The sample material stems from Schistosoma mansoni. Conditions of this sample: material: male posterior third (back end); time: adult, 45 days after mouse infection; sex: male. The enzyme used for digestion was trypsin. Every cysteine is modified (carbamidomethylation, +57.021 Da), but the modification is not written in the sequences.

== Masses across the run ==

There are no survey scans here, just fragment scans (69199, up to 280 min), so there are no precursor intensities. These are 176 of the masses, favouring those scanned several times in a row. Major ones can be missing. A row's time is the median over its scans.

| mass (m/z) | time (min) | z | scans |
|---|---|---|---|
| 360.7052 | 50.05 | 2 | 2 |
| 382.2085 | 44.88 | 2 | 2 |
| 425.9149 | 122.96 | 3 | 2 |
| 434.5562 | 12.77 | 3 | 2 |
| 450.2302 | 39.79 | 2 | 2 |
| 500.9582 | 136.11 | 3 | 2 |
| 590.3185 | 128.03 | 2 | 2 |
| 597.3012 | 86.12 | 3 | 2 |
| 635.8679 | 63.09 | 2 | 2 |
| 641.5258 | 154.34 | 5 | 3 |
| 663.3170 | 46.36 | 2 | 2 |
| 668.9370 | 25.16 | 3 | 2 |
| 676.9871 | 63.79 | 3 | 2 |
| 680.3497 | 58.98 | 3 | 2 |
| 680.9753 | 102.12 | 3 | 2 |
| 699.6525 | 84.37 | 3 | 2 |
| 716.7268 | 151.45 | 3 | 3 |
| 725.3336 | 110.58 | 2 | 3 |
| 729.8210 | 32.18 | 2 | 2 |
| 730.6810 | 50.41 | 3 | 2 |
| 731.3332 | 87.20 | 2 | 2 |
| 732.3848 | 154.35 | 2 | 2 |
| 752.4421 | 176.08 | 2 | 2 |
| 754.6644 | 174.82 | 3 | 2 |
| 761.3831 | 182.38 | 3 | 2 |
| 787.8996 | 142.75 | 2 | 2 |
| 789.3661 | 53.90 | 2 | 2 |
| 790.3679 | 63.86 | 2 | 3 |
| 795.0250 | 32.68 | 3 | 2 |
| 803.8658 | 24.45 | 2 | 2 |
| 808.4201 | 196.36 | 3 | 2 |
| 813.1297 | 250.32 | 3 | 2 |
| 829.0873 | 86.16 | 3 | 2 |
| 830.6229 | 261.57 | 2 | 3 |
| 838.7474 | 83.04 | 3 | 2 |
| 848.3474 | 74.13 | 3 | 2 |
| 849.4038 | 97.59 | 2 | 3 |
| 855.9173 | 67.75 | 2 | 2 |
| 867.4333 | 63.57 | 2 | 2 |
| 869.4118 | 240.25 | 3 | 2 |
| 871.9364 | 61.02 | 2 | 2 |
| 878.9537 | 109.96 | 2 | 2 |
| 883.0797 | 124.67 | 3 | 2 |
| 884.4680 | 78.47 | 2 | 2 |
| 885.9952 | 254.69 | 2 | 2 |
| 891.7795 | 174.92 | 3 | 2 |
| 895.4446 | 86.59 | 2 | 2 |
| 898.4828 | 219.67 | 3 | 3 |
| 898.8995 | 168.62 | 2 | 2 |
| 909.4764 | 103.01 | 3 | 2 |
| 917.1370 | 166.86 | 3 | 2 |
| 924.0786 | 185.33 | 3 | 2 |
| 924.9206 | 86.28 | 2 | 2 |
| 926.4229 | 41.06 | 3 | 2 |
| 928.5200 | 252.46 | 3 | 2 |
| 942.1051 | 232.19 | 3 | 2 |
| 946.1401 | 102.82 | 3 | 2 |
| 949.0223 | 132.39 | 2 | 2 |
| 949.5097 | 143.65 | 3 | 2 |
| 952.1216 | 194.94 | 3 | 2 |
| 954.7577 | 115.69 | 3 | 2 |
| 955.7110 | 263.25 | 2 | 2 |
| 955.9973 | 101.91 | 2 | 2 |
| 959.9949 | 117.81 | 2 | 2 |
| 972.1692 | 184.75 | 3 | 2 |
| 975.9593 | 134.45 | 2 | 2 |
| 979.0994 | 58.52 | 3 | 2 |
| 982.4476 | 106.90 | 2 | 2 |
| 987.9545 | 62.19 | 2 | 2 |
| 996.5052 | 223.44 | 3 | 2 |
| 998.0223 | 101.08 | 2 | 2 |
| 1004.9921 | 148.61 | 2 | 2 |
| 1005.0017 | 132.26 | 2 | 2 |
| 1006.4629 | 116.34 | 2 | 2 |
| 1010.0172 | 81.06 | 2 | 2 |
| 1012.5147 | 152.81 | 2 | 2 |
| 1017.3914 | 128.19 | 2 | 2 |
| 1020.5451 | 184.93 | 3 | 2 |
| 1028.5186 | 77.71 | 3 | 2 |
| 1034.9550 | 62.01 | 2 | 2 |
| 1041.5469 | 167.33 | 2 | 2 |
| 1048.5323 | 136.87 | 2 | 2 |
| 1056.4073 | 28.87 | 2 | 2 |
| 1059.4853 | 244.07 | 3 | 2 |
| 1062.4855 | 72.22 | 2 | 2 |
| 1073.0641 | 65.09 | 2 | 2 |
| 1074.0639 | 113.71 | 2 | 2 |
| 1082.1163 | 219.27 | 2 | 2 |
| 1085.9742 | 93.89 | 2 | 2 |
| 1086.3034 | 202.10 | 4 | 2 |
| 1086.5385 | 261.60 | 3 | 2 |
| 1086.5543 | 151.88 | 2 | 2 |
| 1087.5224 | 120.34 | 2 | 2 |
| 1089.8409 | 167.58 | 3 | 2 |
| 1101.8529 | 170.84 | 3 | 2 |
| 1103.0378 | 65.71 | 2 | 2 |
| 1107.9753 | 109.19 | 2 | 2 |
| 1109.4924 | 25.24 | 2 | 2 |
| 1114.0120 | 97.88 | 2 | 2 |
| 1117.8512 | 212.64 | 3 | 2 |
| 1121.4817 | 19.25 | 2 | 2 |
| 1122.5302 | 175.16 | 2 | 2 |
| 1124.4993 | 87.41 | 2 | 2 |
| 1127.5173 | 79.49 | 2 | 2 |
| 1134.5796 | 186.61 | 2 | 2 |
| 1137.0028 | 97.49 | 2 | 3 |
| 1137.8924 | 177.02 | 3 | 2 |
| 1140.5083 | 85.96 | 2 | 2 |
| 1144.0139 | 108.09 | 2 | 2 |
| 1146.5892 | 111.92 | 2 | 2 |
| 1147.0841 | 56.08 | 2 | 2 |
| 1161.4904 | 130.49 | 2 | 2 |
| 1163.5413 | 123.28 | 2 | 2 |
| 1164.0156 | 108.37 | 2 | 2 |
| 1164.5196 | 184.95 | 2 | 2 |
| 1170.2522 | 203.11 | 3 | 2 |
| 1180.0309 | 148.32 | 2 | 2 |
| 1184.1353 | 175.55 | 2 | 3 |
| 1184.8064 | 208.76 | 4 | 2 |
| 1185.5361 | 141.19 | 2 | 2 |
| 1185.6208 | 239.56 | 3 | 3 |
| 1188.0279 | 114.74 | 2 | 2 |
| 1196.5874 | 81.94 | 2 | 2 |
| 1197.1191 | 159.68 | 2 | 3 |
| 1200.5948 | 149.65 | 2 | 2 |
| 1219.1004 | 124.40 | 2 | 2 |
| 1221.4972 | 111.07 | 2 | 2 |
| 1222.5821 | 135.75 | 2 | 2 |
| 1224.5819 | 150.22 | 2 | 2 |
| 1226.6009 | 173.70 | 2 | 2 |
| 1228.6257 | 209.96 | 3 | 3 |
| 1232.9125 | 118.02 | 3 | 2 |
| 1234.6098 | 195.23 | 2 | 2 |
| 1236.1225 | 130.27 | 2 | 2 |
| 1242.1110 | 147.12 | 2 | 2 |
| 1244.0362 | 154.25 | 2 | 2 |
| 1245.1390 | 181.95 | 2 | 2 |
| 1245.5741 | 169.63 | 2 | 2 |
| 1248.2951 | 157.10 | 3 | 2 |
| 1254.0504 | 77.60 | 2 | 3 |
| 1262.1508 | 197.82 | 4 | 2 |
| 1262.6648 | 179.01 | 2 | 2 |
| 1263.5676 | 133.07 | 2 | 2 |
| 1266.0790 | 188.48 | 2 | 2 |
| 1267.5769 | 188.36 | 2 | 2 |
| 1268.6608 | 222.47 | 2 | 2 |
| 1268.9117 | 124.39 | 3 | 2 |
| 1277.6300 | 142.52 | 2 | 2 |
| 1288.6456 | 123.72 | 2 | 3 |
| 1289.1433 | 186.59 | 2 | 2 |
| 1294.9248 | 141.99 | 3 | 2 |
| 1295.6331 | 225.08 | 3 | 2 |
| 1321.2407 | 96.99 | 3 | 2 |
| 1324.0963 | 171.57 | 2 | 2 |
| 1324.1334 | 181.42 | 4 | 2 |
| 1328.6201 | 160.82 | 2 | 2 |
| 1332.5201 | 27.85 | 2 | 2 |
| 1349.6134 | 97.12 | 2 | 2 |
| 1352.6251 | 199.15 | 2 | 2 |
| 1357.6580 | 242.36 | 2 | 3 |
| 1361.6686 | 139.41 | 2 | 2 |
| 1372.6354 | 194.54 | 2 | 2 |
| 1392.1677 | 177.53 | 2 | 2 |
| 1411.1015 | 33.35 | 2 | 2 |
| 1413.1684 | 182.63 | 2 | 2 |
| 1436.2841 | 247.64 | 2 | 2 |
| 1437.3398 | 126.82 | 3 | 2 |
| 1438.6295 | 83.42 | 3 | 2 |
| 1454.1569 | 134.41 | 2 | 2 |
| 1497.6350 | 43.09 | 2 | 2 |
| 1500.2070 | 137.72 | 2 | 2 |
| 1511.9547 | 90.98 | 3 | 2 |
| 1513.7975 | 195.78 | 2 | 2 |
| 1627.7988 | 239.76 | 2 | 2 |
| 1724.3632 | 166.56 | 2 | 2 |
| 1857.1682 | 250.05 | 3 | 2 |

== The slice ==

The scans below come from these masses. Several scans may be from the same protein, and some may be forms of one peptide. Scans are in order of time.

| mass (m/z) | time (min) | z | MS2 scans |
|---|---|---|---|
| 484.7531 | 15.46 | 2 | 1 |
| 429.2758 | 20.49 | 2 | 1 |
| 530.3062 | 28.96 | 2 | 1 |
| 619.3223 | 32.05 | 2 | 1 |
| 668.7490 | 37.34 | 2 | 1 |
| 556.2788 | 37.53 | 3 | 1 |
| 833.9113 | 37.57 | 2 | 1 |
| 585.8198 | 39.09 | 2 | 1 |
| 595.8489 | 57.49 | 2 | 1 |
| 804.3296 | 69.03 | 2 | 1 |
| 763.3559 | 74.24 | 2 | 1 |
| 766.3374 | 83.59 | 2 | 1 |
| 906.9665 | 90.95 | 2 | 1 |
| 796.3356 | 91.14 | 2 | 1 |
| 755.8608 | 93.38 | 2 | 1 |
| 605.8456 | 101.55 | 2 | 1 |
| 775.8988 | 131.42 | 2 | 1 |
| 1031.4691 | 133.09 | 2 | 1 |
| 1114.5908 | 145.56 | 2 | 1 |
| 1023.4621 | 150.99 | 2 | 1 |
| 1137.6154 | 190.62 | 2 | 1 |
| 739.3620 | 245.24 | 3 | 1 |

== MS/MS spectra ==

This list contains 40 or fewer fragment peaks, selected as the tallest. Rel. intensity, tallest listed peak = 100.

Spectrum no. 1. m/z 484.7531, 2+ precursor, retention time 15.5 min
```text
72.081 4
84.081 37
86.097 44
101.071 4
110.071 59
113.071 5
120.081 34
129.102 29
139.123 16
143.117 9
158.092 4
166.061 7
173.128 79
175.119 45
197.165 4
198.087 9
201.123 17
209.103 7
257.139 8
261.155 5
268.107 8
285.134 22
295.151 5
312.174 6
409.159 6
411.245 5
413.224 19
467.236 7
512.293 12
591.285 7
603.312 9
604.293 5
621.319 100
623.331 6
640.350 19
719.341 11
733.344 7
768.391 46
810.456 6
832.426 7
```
Leading candidate: SIFHATHR
Probability correct: 90%
Peak assignments:
```text
72.081 4 = unassigned
84.081 37 = unassigned
86.097 44 = imm L/I
101.071 4 = unassigned
110.071 59 = imm H
113.071 5 = unassigned
120.081 34 = imm F
129.102 29 = unassigned
139.123 16 = unassigned
143.117 9 = unassigned
158.092 4 = y(1)-NH3
166.061 7 = unassigned
173.128 79 = a(2)
175.119 45 = y(1)
197.165 4 = unassigned
198.087 9 = unassigned
201.123 17 = b(2)
209.103 7 = int(HA)
257.139 8 = int(FH-CO)
261.155 5 = unassigned
268.107 8 = unassigned
285.134 22 = int(FH)
295.151 5 = y(2)-NH3
312.174 6 = y(2)
409.159 6 = unassigned
411.245 5 = unassigned
413.224 19 = y(3)
467.236 7 = b(4)-H2O
512.293 12 = unassigned
591.285 7 = unassigned
603.312 9 = y(5)-H2O
604.293 5 = y(5)-NH3
621.319 100 = y(5)
623.331 6 = unassigned
640.350 19 = unassigned
719.341 11 = unassigned
733.344 7 = unassigned
768.391 46 = y(6)
810.456 6 = unassigned
832.426 7 = unassigned
```
Apparently also in the isolation window: GTGIQTHVR, charge 2, m/z 484.77; its peaks: y(3) 411.245, y(4) 512.293, y(5) 640.350, y(7) 810.456

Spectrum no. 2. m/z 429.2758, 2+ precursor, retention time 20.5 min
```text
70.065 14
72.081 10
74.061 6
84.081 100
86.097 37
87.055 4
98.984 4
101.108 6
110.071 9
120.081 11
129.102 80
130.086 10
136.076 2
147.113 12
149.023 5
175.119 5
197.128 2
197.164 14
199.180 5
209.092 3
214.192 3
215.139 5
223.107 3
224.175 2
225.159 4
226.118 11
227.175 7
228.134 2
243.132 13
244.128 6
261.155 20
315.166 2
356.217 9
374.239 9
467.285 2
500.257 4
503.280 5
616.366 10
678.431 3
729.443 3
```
Leading candidate: KIIEINK
Probability correct: 95%
Peak assignments:
```text
70.065 14 = unassigned
72.081 10 = unassigned
74.061 6 = unassigned
84.081 100 = imm K-NH3
86.097 37 = imm L/I
87.055 4 = imm N
98.984 4 = unassigned
101.108 6 = a(1)
110.071 9 = unassigned
120.081 11 = unassigned
129.102 80 = y(1)-H2O
130.086 10 = y(1)-NH3
136.076 2 = unassigned
147.113 12 = y(1)
149.023 5 = unassigned
175.119 5 = unassigned
197.128 2 = unassigned
197.164 14 = unassigned
199.180 5 = unassigned
209.092 3 = unassigned
214.192 3 = a(2)
215.139 5 = unassigned
223.107 3 = unassigned
224.175 2 = b(2)-H2O
225.159 4 = b(2)-NH3
226.118 11 = unassigned
227.175 7 = unassigned
228.134 2 = unassigned
243.132 13 = unassigned
244.128 6 = y(2)-NH3
261.155 20 = y(2)
315.166 2 = unassigned
356.217 9 = b(6)^2
374.239 9 = y(3)
467.285 2 = b(4)-NH3
500.257 4 = unassigned
503.280 5 = y(4)
616.366 10 = y(5)
678.431 3 = unassigned
729.443 3 = y(6)
```

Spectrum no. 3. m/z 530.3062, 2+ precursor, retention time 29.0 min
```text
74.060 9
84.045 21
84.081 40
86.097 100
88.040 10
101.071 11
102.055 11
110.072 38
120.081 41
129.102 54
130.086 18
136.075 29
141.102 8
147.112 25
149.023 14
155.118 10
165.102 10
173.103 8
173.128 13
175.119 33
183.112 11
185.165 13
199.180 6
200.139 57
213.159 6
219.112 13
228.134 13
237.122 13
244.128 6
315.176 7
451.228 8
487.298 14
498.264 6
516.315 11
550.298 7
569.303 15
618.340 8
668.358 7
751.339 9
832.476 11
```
Leading candidate: NILLDDKTK
Probability correct: 90%
Peak assignments:
```text
74.060 9 = imm T
84.045 21 = unassigned
84.081 40 = imm K-NH3
86.097 100 = imm L/I
88.040 10 = imm D
101.071 11 = unassigned
102.055 11 = unassigned
110.072 38 = unassigned
120.081 41 = unassigned
129.102 54 = y(1)-H2O
130.086 18 = y(1)-NH3
136.075 29 = unassigned
141.102 8 = unassigned
147.112 25 = y(1)
149.023 14 = unassigned
155.118 10 = unassigned
165.102 10 = unassigned
173.103 8 = unassigned
173.128 13 = unassigned
175.119 33 = unassigned
183.112 11 = unassigned
185.165 13 = unassigned
199.180 6 = unassigned
200.139 57 = a(2)
213.159 6 = unassigned
219.112 13 = unassigned
228.134 13 = b(2)
237.122 13 = unassigned
244.128 6 = unassigned
315.176 7 = unassigned
451.228 8 = unassigned
487.298 14 = unassigned
498.264 6 = unassigned
516.315 11 = unassigned
550.298 7 = unassigned
569.303 15 = unassigned
618.340 8 = unassigned
668.358 7 = unassigned
751.339 9 = unassigned
832.476 11 = y(7)
```

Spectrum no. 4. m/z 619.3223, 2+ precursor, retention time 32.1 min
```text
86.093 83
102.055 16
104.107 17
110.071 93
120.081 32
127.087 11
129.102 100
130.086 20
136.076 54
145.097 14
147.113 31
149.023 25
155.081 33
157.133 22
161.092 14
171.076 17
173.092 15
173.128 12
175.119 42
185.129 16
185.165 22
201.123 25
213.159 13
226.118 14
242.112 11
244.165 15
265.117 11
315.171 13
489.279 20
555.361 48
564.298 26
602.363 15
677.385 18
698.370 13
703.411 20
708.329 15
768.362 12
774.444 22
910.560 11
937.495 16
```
Leading candidate: ATAGPYIASGTTK
Probability correct: 90%
Peak assignments:
```text
86.093 83 = unassigned
102.055 16 = unassigned
104.107 17 = unassigned
110.071 93 = unassigned
120.081 32 = unassigned
127.087 11 = unassigned
129.102 100 = y(1)-H2O
130.086 20 = y(1)-NH3
136.076 54 = imm Y
145.097 14 = a(2)
147.113 31 = y(1)
149.023 25 = unassigned
155.081 33 = b(2)-H2O
157.133 22 = unassigned
161.092 14 = unassigned
171.076 17 = unassigned
173.092 15 = b(2)
173.128 12 = unassigned
175.119 42 = unassigned
185.129 16 = unassigned
185.165 22 = unassigned
201.123 25 = unassigned
213.159 13 = unassigned
226.118 14 = b(3)-H2O
242.112 11 = unassigned
244.165 15 = unassigned
265.117 11 = unassigned
315.171 13 = unassigned
489.279 20 = unassigned
555.361 48 = unassigned
564.298 26 = y(6)
602.363 15 = unassigned
677.385 18 = y(7)
698.370 13 = unassigned
703.411 20 = unassigned
708.329 15 = unassigned
768.362 12 = unassigned
774.444 22 = unassigned
910.560 11 = unassigned
937.495 16 = y(9)
```

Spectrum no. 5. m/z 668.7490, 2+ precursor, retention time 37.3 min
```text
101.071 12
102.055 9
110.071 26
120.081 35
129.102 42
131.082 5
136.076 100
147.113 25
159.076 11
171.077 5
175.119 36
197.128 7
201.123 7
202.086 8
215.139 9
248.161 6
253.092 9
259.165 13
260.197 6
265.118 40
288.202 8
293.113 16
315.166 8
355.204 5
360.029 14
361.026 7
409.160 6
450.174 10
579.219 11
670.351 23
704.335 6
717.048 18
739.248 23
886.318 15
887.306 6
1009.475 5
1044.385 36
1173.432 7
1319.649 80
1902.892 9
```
Leading candidate: YEGTFCECDR
Probability correct: 99%
Peak assignments:
```text
101.071 12 = unassigned
102.055 9 = imm E
110.071 26 = unassigned
120.081 35 = imm F
129.102 42 = unassigned
131.082 5 = int(GT-CO)
136.076 100 = imm Y
147.113 25 = unassigned
159.076 11 = int(GT)
171.077 5 = unassigned
175.119 36 = y(1)
197.128 7 = unassigned
201.123 7 = unassigned
202.086 8 = unassigned
215.139 9 = unassigned
248.161 6 = unassigned
253.092 9 = unassigned
259.165 13 = unassigned
260.197 6 = unassigned
265.118 40 = a(2)
288.202 8 = unassigned
293.113 16 = b(2)
315.166 8 = unassigned
355.204 5 = unassigned
360.029 14 = unassigned
361.026 7 = unassigned
409.160 6 = unassigned
450.174 10 = y(3)
579.219 11 = y(4)
670.351 23 = unassigned
704.335 6 = unassigned
717.048 18 = unassigned
739.248 23 = y(5)
886.318 15 = y(6)
887.306 6 = unassigned
1009.475 5 = unassigned
1044.385 36 = y(8)
1173.432 7 = y(9)
1319.649 80 = unassigned
1902.892 9 = unassigned
```

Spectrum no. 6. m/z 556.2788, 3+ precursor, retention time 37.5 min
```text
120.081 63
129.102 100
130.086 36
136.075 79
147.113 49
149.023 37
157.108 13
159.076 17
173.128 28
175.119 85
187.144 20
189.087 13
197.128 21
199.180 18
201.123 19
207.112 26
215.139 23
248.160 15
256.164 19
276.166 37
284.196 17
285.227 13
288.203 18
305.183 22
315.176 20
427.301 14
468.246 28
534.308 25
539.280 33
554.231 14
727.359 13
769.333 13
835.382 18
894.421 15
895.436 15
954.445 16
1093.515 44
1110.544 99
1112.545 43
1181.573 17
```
Leading candidate: QGTFHSQQTLAYGTK
Probability correct: 90%
Peak assignments:
```text
120.081 63 = imm F
129.102 100 = y(1)-H2O
130.086 36 = y(1)-NH3
136.075 79 = imm Y
147.113 49 = y(1)
149.023 37 = unassigned
157.108 13 = unassigned
159.076 17 = unassigned
173.128 28 = unassigned
175.119 85 = unassigned
187.144 20 = unassigned
189.087 13 = unassigned
197.128 21 = unassigned
199.180 18 = unassigned
201.123 19 = unassigned
207.112 26 = unassigned
215.139 23 = unassigned
248.160 15 = y(2)
256.164 19 = unassigned
276.166 37 = unassigned
284.196 17 = unassigned
285.227 13 = unassigned
288.203 18 = unassigned
305.183 22 = y(3)
315.176 20 = unassigned
427.301 14 = unassigned
468.246 28 = y(4)
534.308 25 = unassigned
539.280 33 = y(5)
554.231 14 = b(5)-NH3
727.359 13 = unassigned
769.333 13 = b(7)-NH3
835.382 18 = unassigned
894.421 15 = unassigned
895.436 15 = unassigned
954.445 16 = unassigned
1093.515 44 = unassigned
1110.544 99 = unassigned
1112.545 43 = unassigned
1181.573 17 = b(11)-H2O
```

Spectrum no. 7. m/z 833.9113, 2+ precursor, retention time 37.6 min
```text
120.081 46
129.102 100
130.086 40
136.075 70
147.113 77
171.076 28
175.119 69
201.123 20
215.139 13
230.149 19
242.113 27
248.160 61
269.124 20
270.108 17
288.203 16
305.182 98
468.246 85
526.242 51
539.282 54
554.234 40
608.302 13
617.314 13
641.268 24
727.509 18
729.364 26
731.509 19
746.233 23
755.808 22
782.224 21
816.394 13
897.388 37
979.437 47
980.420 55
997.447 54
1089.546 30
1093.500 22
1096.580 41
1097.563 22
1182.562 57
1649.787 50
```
The same neutral mass as scan 6, at another charge and at about the same time. Shared peaks include that scan's y(1), y(2), y(3), y(4) and y(5).
Leading candidate: QGTFHSQQTLAYGTK
Probability correct: 99%
Peak assignments:
```text
120.081 46 = imm F
129.102 100 = y(1)-H2O
130.086 40 = y(1)-NH3
136.075 70 = imm Y
147.113 77 = y(1)
171.076 28 = unassigned
175.119 69 = unassigned
201.123 20 = unassigned
215.139 13 = int(TL)
230.149 19 = y(2)-H2O
242.113 27 = unassigned
248.160 61 = y(2)
269.124 20 = b(3)-H2O
270.108 17 = b(3)-NH3
288.203 16 = unassigned
305.182 98 = y(3)
468.246 85 = y(4)
526.242 51 = unassigned
539.282 54 = y(5)
554.234 40 = b(5)-NH3
608.302 13 = unassigned
617.314 13 = y(11)^2
641.268 24 = b(6)-NH3
727.509 18 = unassigned
729.364 26 = unassigned
731.509 19 = unassigned
746.233 23 = unassigned
755.808 22 = unassigned
782.224 21 = unassigned
816.394 13 = unassigned
897.388 37 = b(8)-NH3
979.437 47 = unassigned
980.420 55 = unassigned
997.447 54 = b(9)-H2O
1089.546 30 = unassigned
1093.500 22 = unassigned
1096.580 41 = unassigned
1097.563 22 = unassigned
1182.562 57 = b(11)-NH3
1649.787 50 = unassigned
```

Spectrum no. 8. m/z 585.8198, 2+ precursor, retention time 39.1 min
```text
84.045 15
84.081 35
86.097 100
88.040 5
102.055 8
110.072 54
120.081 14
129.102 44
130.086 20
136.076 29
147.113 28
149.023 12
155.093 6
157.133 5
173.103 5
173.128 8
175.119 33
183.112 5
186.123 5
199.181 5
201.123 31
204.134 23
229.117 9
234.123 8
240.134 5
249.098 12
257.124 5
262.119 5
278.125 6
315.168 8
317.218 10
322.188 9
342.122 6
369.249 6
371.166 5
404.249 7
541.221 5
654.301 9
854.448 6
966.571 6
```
Leading candidate: M[+15.9949]GHAGAIISLGK
Probability correct: 99%
Peak assignments:
```text
84.045 15 = unassigned
84.081 35 = imm K-NH3
86.097 100 = imm L/I
88.040 5 = unassigned
102.055 8 = unassigned
110.072 54 = imm H
120.081 14 = unassigned
129.102 44 = y(1)-H2O
130.086 20 = y(1)-NH3
136.076 29 = unassigned
147.113 28 = y(1)
149.023 12 = unassigned
155.093 6 = unassigned
157.133 5 = unassigned
173.103 5 = unassigned
173.128 8 = int(IS-CO)
175.119 33 = unassigned
183.112 5 = int(IS-H2O)
186.123 5 = y(2)-H2O
199.181 5 = unassigned
201.123 31 = int(IS)
204.134 23 = y(2)
229.117 9 = unassigned
234.123 8 = unassigned
240.134 5 = unassigned
249.098 12 = unassigned
257.124 5 = unassigned
262.119 5 = unassigned
278.125 6 = b(3)-CH4SO
315.168 8 = unassigned
317.218 10 = y(3)
322.188 9 = unassigned
342.122 6 = b(3)
369.249 6 = unassigned
371.166 5 = unassigned
404.249 7 = y(4)
541.221 5 = b(6)
654.301 9 = b(7)
854.448 6 = unassigned
966.571 6 = y(10)
```

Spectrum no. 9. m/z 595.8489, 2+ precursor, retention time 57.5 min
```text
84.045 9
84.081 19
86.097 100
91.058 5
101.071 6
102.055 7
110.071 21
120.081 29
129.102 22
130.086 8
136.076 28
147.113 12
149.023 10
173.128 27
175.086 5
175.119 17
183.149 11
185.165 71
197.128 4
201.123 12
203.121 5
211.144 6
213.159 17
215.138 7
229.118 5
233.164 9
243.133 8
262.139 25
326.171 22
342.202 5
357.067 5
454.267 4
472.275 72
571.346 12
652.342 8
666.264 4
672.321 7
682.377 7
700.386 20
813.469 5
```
Leading candidate: unassigned

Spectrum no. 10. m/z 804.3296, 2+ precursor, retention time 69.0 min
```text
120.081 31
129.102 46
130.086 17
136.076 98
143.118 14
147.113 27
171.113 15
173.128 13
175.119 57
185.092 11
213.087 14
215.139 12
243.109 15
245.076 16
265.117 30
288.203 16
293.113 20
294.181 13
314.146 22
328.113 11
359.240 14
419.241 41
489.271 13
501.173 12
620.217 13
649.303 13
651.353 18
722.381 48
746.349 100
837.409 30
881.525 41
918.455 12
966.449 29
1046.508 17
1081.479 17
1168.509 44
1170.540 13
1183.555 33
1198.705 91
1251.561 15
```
Leading candidate: YEM[+15.9949]SDEDAYELAR
Probability correct: 99%
Peak assignments:
```text
120.081 31 = unassigned
129.102 46 = unassigned
130.086 17 = unassigned
136.076 98 = imm Y
143.118 14 = unassigned
147.113 27 = unassigned
171.113 15 = unassigned
173.128 13 = unassigned
175.119 57 = y(1)
185.092 11 = unassigned
213.087 14 = unassigned
215.139 12 = unassigned
243.109 15 = unassigned
245.076 16 = unassigned
265.117 30 = a(2)
288.203 16 = unassigned
293.113 20 = b(2)
294.181 13 = unassigned
314.146 22 = unassigned
328.113 11 = unassigned
359.240 14 = y(3)
419.241 41 = unassigned
489.271 13 = unassigned
501.173 12 = unassigned
620.217 13 = unassigned
649.303 13 = unassigned
651.353 18 = unassigned
722.381 48 = y(6)
746.349 100 = unassigned
837.409 30 = y(7)
881.525 41 = unassigned
918.455 12 = unassigned
966.449 29 = y(8)
1046.508 17 = unassigned
1081.479 17 = y(9)
1168.509 44 = y(10)
1170.540 13 = unassigned
1183.555 33 = unassigned
1198.705 91 = unassigned
1251.561 15 = unassigned
```

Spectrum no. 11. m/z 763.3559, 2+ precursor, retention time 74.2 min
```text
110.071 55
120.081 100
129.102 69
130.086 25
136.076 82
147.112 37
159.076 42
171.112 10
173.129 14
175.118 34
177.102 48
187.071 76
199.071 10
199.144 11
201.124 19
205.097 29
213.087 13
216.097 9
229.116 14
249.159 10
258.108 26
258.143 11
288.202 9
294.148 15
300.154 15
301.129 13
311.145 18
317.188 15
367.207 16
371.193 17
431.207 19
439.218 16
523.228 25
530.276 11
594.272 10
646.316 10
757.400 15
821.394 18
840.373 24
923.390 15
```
Leading candidate: DAASGGFVNLYHM[+15.9949]K
Probability correct: 99%
Peak assignments:
```text
110.071 55 = imm H
120.081 100 = imm F
129.102 69 = y(1)-H2O
130.086 25 = y(1)-NH3
136.076 82 = imm Y
147.112 37 = y(1)
159.076 42 = a(2)
171.112 10 = unassigned
173.129 14 = unassigned
175.118 34 = unassigned
177.102 48 = int(GF-CO)
187.071 76 = b(2)
199.071 10 = unassigned
199.144 11 = unassigned
201.124 19 = unassigned
205.097 29 = int(GF)
213.087 13 = unassigned
216.097 9 = int(ASG)
229.116 14 = unassigned
249.159 10 = unassigned
258.108 26 = b(3)
258.143 11 = unassigned
288.202 9 = unassigned
294.148 15 = y(2)
300.154 15 = unassigned
301.129 13 = int(YH)
311.145 18 = unassigned
317.188 15 = unassigned
367.207 16 = y(3)-CH4SO
371.193 17 = unassigned
431.207 19 = y(3)
439.218 16 = unassigned
523.228 25 = unassigned
530.276 11 = unassigned
594.272 10 = y(4)
646.316 10 = unassigned
757.400 15 = y(6)-CH4SO
821.394 18 = y(6)
840.373 24 = unassigned
923.390 15 = unassigned
```

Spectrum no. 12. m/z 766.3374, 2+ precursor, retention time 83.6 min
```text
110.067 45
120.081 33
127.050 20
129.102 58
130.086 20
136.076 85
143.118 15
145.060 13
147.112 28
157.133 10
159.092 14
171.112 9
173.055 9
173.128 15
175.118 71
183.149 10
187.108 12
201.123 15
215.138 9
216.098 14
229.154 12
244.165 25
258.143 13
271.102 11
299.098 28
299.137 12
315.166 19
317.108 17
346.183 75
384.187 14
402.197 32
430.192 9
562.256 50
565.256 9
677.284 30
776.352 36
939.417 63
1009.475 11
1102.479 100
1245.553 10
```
Leading candidate: N[+0.9840]GSGIYYVDTDGNR
Probability correct: 98%
Peak assignments:
```text
110.067 45 = unassigned
120.081 33 = unassigned
127.050 20 = unassigned
129.102 58 = unassigned
130.086 20 = unassigned
136.076 85 = imm Y
143.118 15 = int(GI-CO)
145.060 13 = a(2)
147.112 28 = unassigned
157.133 10 = unassigned
159.092 14 = unassigned
171.112 9 = int(GI)
173.055 9 = b(2)
173.128 15 = unassigned
175.118 71 = y(1)
183.149 10 = unassigned
187.108 12 = unassigned
201.123 15 = unassigned
215.138 9 = unassigned
216.098 14 = unassigned
229.154 12 = unassigned
244.165 25 = unassigned
258.143 13 = int(SGI)
271.102 11 = unassigned
299.098 28 = b(4)-H2O
299.137 12 = unassigned
315.166 19 = int(GSGI)
317.108 17 = b(4)
346.183 75 = y(3)
384.187 14 = unassigned
402.197 32 = a(5)
430.192 9 = b(5)
562.256 50 = y(5)
565.256 9 = unassigned
677.284 30 = y(6)
776.352 36 = y(7)
939.417 63 = y(8)
1009.475 11 = unassigned
1102.479 100 = y(9)
1245.553 10 = unassigned
```

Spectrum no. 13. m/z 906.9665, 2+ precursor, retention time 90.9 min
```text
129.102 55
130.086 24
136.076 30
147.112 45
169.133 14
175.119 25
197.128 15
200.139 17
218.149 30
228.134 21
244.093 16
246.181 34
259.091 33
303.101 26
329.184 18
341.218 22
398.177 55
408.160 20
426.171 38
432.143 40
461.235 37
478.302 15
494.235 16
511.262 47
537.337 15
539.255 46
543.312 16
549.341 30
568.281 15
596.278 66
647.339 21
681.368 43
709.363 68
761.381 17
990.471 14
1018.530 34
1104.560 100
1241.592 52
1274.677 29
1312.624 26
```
Leading candidate: GGSSHLGLPVFNSVNEAK
Probability correct: 99%
Peak assignments:
```text
129.102 55 = y(1)-H2O
130.086 24 = y(1)-NH3
136.076 30 = unassigned
147.112 45 = y(1)
169.133 14 = int(PV-CO)
175.119 25 = unassigned
197.128 15 = int(PV)
200.139 17 = y(2)-H2O
218.149 30 = y(2)
228.134 21 = unassigned
244.093 16 = int(NE)
246.181 34 = unassigned
259.091 33 = unassigned
303.101 26 = unassigned
329.184 18 = y(3)-H2O
341.218 22 = unassigned
398.177 55 = a(5)
408.160 20 = b(5)-H2O
426.171 38 = b(5)
432.143 40 = unassigned
461.235 37 = y(4)
478.302 15 = unassigned
494.235 16 = unassigned
511.262 47 = a(6)
537.337 15 = unassigned
539.255 46 = b(6)
543.312 16 = unassigned
549.341 30 = unassigned
568.281 15 = a(7)
596.278 66 = b(7)
647.339 21 = y(6)
681.368 43 = a(8)
709.363 68 = b(8)
761.381 17 = y(7)
990.471 14 = unassigned
1018.530 34 = unassigned
1104.560 100 = y(10)
1241.592 52 = unassigned
1274.677 29 = y(12)
1312.624 26 = unassigned
```

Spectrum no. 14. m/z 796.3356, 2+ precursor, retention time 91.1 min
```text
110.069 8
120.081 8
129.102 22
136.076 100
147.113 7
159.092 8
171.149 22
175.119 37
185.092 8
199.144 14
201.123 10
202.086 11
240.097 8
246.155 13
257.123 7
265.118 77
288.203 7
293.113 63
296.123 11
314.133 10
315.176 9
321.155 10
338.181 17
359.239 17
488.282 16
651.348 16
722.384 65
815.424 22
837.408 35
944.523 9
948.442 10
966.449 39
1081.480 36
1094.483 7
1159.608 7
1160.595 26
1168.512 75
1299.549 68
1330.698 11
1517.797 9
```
Compared with scan 10, this peptide measures about 15.99 Da lighter. Shared peaks include scan 10's b(2), y(1), y(3), y(6), y(7), y(8), y(9) and y(10).
Leading candidate: YEMSDEDAYELAR
Probability correct: 99%
Peak assignments:
```text
110.069 8 = unassigned
120.081 8 = unassigned
129.102 22 = unassigned
136.076 100 = imm Y
147.113 7 = unassigned
159.092 8 = unassigned
171.149 22 = unassigned
175.119 37 = y(1)
185.092 8 = unassigned
199.144 14 = unassigned
201.123 10 = unassigned
202.086 11 = unassigned
240.097 8 = unassigned
246.155 13 = y(2)
257.123 7 = unassigned
265.118 77 = a(2)
288.203 7 = unassigned
293.113 63 = b(2)
296.123 11 = unassigned
314.133 10 = unassigned
315.176 9 = unassigned
321.155 10 = unassigned
338.181 17 = unassigned
359.239 17 = y(3)
488.282 16 = y(4)
651.348 16 = y(5)
722.384 65 = y(6)
815.424 22 = unassigned
837.408 35 = y(7)
944.523 9 = unassigned
948.442 10 = y(8)-H2O
966.449 39 = y(8)
1081.480 36 = y(9)
1094.483 7 = unassigned
1159.608 7 = unassigned
1160.595 26 = unassigned
1168.512 75 = y(10)
1299.549 68 = y(11)
1330.698 11 = unassigned
1517.797 9 = unassigned
```

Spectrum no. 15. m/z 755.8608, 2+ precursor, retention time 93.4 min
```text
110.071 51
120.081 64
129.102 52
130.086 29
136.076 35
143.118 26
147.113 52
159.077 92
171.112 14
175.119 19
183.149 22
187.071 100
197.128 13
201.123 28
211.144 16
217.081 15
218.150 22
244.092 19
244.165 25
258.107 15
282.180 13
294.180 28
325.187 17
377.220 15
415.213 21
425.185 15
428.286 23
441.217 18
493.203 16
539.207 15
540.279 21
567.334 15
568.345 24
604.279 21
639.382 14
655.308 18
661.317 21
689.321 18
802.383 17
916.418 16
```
Leading candidate: not identified

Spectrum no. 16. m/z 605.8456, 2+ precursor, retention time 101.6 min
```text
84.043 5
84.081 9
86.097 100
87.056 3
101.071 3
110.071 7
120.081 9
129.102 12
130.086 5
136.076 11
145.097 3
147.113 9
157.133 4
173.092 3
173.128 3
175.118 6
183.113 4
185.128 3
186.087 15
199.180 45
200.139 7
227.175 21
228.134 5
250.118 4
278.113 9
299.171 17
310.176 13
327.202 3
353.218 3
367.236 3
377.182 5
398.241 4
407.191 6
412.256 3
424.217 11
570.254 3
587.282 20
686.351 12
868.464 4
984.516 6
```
Leading candidate: LLANIVYNYK
Probability correct: 99%
Peak assignments:
```text
84.043 5 = unassigned
84.081 9 = imm K-NH3
86.097 100 = imm L/I
87.056 3 = imm N
101.071 3 = unassigned
110.071 7 = unassigned
120.081 9 = unassigned
129.102 12 = y(1)-H2O
130.086 5 = y(1)-NH3
136.076 11 = imm Y
145.097 3 = unassigned
147.113 9 = y(1)
157.133 4 = int(LA-CO)
173.092 3 = unassigned
173.128 3 = unassigned
175.118 6 = unassigned
183.113 4 = unassigned
185.128 3 = int(LA)
186.087 15 = int(AN)
199.180 45 = a(2)
200.139 7 = int(NI-CO)
227.175 21 = b(2)
228.134 5 = int(NI)
250.118 4 = int(YN-CO)
278.113 9 = int(YN)
299.171 17 = int(LAN)
310.176 13 = y(2)
327.202 3 = int(NIV)
353.218 3 = unassigned
367.236 3 = unassigned
377.182 5 = int(VYN)
398.241 4 = int(ANIV)
407.191 6 = y(3)-NH3
412.256 3 = b(4)
424.217 11 = y(3)
570.254 3 = y(4)-NH3
587.282 20 = y(4)
686.351 12 = y(5)
868.464 4 = unassigned
984.516 6 = y(8)
```

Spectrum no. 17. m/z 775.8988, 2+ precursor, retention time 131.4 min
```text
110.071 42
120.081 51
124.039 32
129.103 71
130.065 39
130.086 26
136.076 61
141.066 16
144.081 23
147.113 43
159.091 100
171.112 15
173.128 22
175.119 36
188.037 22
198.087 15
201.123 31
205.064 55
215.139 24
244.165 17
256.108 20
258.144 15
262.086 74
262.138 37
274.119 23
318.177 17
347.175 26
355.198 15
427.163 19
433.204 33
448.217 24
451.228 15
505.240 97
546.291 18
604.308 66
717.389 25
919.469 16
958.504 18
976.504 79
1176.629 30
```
Leading candidate: GM[+15.9949]GLSIGTTIVGWDK
Probability correct: 99%
Peak assignments:
```text
110.071 42 = unassigned
120.081 51 = unassigned
124.039 32 = unassigned
129.103 71 = y(1)-H2O
130.065 39 = unassigned
130.086 26 = y(1)-NH3
136.076 61 = unassigned
141.066 16 = b(2)-CH4SO
144.081 23 = unassigned
147.113 43 = y(1)
159.091 100 = imm W
171.112 15 = int(GL)
173.128 22 = int(LS-CO)
175.119 36 = unassigned
188.037 22 = unassigned
198.087 15 = b(3)-CH4SO
201.123 31 = int(LS)
205.064 55 = b(2)
215.139 24 = int(TI)
244.165 17 = unassigned
256.108 20 = unassigned
258.144 15 = int(GLS)
262.086 74 = b(3)
262.138 37 = y(2)
274.119 23 = unassigned
318.177 17 = unassigned
347.175 26 = unassigned
355.198 15 = unassigned
427.163 19 = unassigned
433.204 33 = unassigned
448.217 24 = y(3)
451.228 15 = unassigned
505.240 97 = y(4)
546.291 18 = unassigned
604.308 66 = y(5)
717.389 25 = y(6)
919.469 16 = unassigned
958.504 18 = y(9)-H2O
976.504 79 = y(9)
1176.629 30 = y(11)
```

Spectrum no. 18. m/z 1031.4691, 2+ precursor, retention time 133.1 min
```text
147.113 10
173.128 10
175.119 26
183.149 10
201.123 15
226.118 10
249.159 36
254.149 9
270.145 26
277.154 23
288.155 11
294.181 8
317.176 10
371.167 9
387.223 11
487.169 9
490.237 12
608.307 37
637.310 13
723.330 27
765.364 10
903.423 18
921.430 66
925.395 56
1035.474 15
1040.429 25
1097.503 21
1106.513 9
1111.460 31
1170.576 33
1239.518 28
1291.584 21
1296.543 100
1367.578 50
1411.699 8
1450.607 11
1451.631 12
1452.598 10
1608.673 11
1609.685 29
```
Leading candidate: YLLGTM[+15.9949]AGGAADCQFWER
Probability correct: 90%
Peak assignments:
```text
147.113 10 = unassigned
173.128 10 = unassigned
175.119 26 = y(1)
183.149 10 = unassigned
201.123 15 = unassigned
226.118 10 = unassigned
249.159 36 = a(2)
254.149 9 = unassigned
270.145 26 = unassigned
277.154 23 = b(2)
288.155 11 = unassigned
294.181 8 = unassigned
317.176 10 = unassigned
371.167 9 = unassigned
387.223 11 = unassigned
487.169 9 = unassigned
490.237 12 = y(3)
608.307 37 = unassigned
637.310 13 = y(4)
723.330 27 = unassigned
765.364 10 = y(5)
903.423 18 = unassigned
921.430 66 = unassigned
925.395 56 = y(6)
1035.474 15 = unassigned
1040.429 25 = y(7)
1097.503 21 = unassigned
1106.513 9 = unassigned
1111.460 31 = y(8)
1170.576 33 = unassigned
1239.518 28 = y(10)
1291.584 21 = unassigned
1296.543 100 = y(11)
1367.578 50 = y(12)
1411.699 8 = unassigned
1450.607 11 = y(13)-CH4SO
1451.631 12 = unassigned
1452.598 10 = unassigned
1608.673 11 = y(15)-CH4SO
1609.685 29 = unassigned
```

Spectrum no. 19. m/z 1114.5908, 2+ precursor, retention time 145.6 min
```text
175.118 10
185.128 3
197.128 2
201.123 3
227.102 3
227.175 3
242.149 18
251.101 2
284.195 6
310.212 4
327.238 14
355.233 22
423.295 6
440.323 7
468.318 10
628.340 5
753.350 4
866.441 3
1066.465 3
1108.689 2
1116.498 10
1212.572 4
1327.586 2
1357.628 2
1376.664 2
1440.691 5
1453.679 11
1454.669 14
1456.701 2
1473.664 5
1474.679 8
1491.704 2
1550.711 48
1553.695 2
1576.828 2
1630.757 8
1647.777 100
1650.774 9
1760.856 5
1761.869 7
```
Leading candidate: IAGLILPPPTTCQLTYQADR
Probability correct: 99%
Peak assignments:
```text
175.118 10 = y(1)
185.128 3 = b(2)
197.128 2 = unassigned
201.123 3 = unassigned
227.102 3 = unassigned
227.175 3 = int(LI)
242.149 18 = b(3)
251.101 2 = unassigned
284.195 6 = int(GLI)
310.212 4 = unassigned
327.238 14 = a(4)
355.233 22 = b(4)
423.295 6 = unassigned
440.323 7 = a(5)
468.318 10 = b(5)
628.340 5 = unassigned
753.350 4 = y(6)
866.441 3 = y(7)
1066.465 3 = unassigned
1108.689 2 = unassigned
1116.498 10 = unassigned
1212.572 4 = unassigned
1327.586 2 = unassigned
1357.628 2 = unassigned
1376.664 2 = unassigned
1440.691 5 = unassigned
1453.679 11 = y(12)
1454.669 14 = unassigned
1456.701 2 = unassigned
1473.664 5 = unassigned
1474.679 8 = unassigned
1491.704 2 = unassigned
1550.711 48 = y(13)
1553.695 2 = unassigned
1576.828 2 = unassigned
1630.757 8 = y(14)-NH3
1647.777 100 = y(14)
1650.774 9 = unassigned
1760.856 5 = y(15)
1761.869 7 = y(15)+i
```

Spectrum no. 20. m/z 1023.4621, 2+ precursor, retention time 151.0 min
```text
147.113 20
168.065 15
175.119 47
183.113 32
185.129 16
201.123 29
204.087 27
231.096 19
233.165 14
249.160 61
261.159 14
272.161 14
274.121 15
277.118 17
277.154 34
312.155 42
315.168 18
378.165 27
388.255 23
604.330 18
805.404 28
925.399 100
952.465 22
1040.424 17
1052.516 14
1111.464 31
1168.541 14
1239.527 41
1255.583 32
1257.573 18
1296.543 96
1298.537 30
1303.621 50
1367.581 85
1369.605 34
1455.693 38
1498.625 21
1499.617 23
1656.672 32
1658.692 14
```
Against scan 18, this peptide measures about 16.01 Da lighter. Shared peaks include scan 18's b(2), y(1), y(6), y(7), y(8), y(10), y(11) and y(12).
Leading candidate: YLLGTMAGGAADCQFWER
Probability correct: 99%
Peak assignments:
```text
147.113 20 = unassigned
168.065 15 = unassigned
175.119 47 = y(1)
183.113 32 = unassigned
185.129 16 = unassigned
201.123 29 = unassigned
204.087 27 = unassigned
231.096 19 = unassigned
233.165 14 = unassigned
249.160 61 = a(2)
261.159 14 = unassigned
272.161 14 = int(LGT)
274.121 15 = unassigned
277.118 17 = unassigned
277.154 34 = b(2)
312.155 42 = unassigned
315.168 18 = unassigned
378.165 27 = unassigned
388.255 23 = unassigned
604.330 18 = unassigned
805.404 28 = unassigned
925.399 100 = y(6)
952.465 22 = unassigned
1040.424 17 = y(7)
1052.516 14 = unassigned
1111.464 31 = y(8)
1168.541 14 = unassigned
1239.527 41 = y(10)
1255.583 32 = unassigned
1257.573 18 = unassigned
1296.543 96 = y(11)
1298.537 30 = unassigned
1303.621 50 = unassigned
1367.581 85 = y(12)
1369.605 34 = unassigned
1455.693 38 = unassigned
1498.625 21 = y(13)
1499.617 23 = y(13)+i
1656.672 32 = unassigned
1658.692 14 = unassigned
```

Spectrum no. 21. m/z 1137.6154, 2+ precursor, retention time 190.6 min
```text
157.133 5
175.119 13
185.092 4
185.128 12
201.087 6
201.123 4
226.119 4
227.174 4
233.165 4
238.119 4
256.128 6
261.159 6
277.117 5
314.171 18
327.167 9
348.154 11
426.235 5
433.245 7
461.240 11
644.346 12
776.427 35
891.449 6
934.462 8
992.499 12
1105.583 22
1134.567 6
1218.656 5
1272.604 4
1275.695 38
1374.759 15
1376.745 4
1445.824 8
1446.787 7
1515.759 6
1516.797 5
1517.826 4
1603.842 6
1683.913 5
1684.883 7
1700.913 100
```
Leading candidate: LAEFLPSAAVGILTDSSTNIVR
Probability correct: 99%
Peak assignments:
```text
157.133 5 = a(2)
175.119 13 = y(1)
185.092 4 = int(PS)
185.128 12 = b(2)
201.087 6 = int(AE)
201.123 4 = unassigned
226.119 4 = unassigned
227.174 4 = int(IL)
233.165 4 = int(FL-CO)
238.119 4 = int(PSA-H2O)
256.128 6 = int(PSA)
261.159 6 = int(FL)
277.117 5 = int(EF)
314.171 18 = b(3)
327.167 9 = int(PSAA)
348.154 11 = int(AEF)
426.235 5 = int(PSAAV)
433.245 7 = a(4)
461.240 11 = b(4)
644.346 12 = unassigned
776.427 35 = y(7)
891.449 6 = y(8)
934.462 8 = unassigned
992.499 12 = y(9)
1105.583 22 = y(10)
1134.567 6 = unassigned
1218.656 5 = y(11)
1272.604 4 = unassigned
1275.695 38 = y(12)
1374.759 15 = y(13)
1376.745 4 = unassigned
1445.824 8 = unassigned
1446.787 7 = unassigned
1515.759 6 = unassigned
1516.797 5 = unassigned
1517.826 4 = unassigned
1603.842 6 = unassigned
1683.913 5 = unassigned
1684.883 7 = unassigned
1700.913 100 = y(17)
```

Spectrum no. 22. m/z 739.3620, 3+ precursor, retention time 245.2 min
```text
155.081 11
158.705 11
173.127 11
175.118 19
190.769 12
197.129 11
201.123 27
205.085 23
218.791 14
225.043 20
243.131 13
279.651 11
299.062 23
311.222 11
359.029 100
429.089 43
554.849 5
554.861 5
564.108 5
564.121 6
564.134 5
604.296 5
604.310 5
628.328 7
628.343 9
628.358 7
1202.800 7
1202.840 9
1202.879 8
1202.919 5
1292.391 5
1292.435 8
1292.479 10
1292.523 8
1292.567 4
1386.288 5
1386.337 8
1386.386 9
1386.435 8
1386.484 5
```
Leading candidate: unknown

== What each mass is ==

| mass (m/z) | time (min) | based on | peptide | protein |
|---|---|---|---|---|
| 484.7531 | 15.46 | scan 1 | SIFHATHR | Proteasome subunit beta (A0A5K4F079) |
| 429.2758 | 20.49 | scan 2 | KIIEINK | Proteasome subunit beta (A0A5K4F079) |
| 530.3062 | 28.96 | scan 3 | NILLDDKTK | Succinate--CoA ligase [ADP/GDP-forming] subunit alpha, mitochondrial (G4VI16) |
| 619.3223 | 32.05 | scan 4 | ATAGPYIASGTTK | Proteasome subunit beta (A0A5K4F079) |
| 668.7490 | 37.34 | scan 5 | YEGTFCECDR | beta-Int1 |
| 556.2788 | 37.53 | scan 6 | QGTFHSQQTLAYGTK | Succinate--CoA ligase [ADP/GDP-forming] subunit alpha, mitochondrial (G4VI16) |
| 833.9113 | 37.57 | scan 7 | QGTFHSQQTLAYGTK | Succinate--CoA ligase [ADP/GDP-forming] subunit alpha, mitochondrial (G4VI16) |
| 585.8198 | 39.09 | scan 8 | M[+15.9949]GHAGAIISLGK | Succinate--CoA ligase [ADP/GDP-forming] subunit alpha, mitochondrial (G4VI16) |
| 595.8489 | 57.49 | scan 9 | unknown | - |
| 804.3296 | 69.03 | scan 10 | YEM[+15.9949]SDEDAYELAR | Proteasome subunit beta (A0A5K4F079) |
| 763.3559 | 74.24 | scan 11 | DAASGGFVNLYHM[+15.9949]K | Proteasome subunit beta (A0A5K4F079) |
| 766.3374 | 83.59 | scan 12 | N[+0.9840]GSGIYYVDTDGNR | Proteasome subunit beta (A0A5K4F079) |
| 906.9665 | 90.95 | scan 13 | GGSSHLGLPVFNSVNEAK | Succinate--CoA ligase [ADP/GDP-forming] subunit alpha, mitochondrial (G4VI16) |
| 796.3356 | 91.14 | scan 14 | YEMSDEDAYELAR | Proteasome subunit beta (A0A5K4F079) |
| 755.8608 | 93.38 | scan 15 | unknown | - |
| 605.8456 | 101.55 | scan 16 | LLANIVYNYK | Proteasome subunit beta (A0A5K4F079) |
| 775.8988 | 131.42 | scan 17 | GM[+15.9949]GLSIGTTIVGWDK | Proteasome subunit beta (A0A5K4F079) |
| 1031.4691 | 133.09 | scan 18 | YLLGTM[+15.9949]AGGAADCQFWER | Proteasome subunit beta (A0A5K4F079) |
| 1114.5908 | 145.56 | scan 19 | IAGLILPPPTTCQLTYQADR | beta-Int1 |
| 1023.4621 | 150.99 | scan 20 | YLLGTMAGGAADCQFWER | Proteasome subunit beta (A0A5K4F079) |
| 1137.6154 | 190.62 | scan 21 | LAEFLPSAAVGILTDSSTNIVR | beta-Int1 |
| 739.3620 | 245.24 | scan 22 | unknown | - |

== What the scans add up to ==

- Scans 1, 2, 4, 10, 11, 12, 14, 16, 17, 18 and 20: 9 peptides of Proteasome subunit beta (A0A5K4F079). These scans cover residues 82-119, 144-182, 207-219 and 221-242 of its 264 residues.
- Scans 3, 6, 7, 8 and 13: 4 peptides of Succinate--CoA ligase [ADP/GDP-forming] subunit alpha, mitochondrial (G4VI16). These scans cover residues 50-58, 68-82, 92-109 and 298-309 of its 347 residues.
- Scans 5, 19 and 21: 3 peptides of Integrin beta (beta-Int1, E7BBC0). These scans cover residues 288-307, 357-378 and 556-565 of its 865 residues.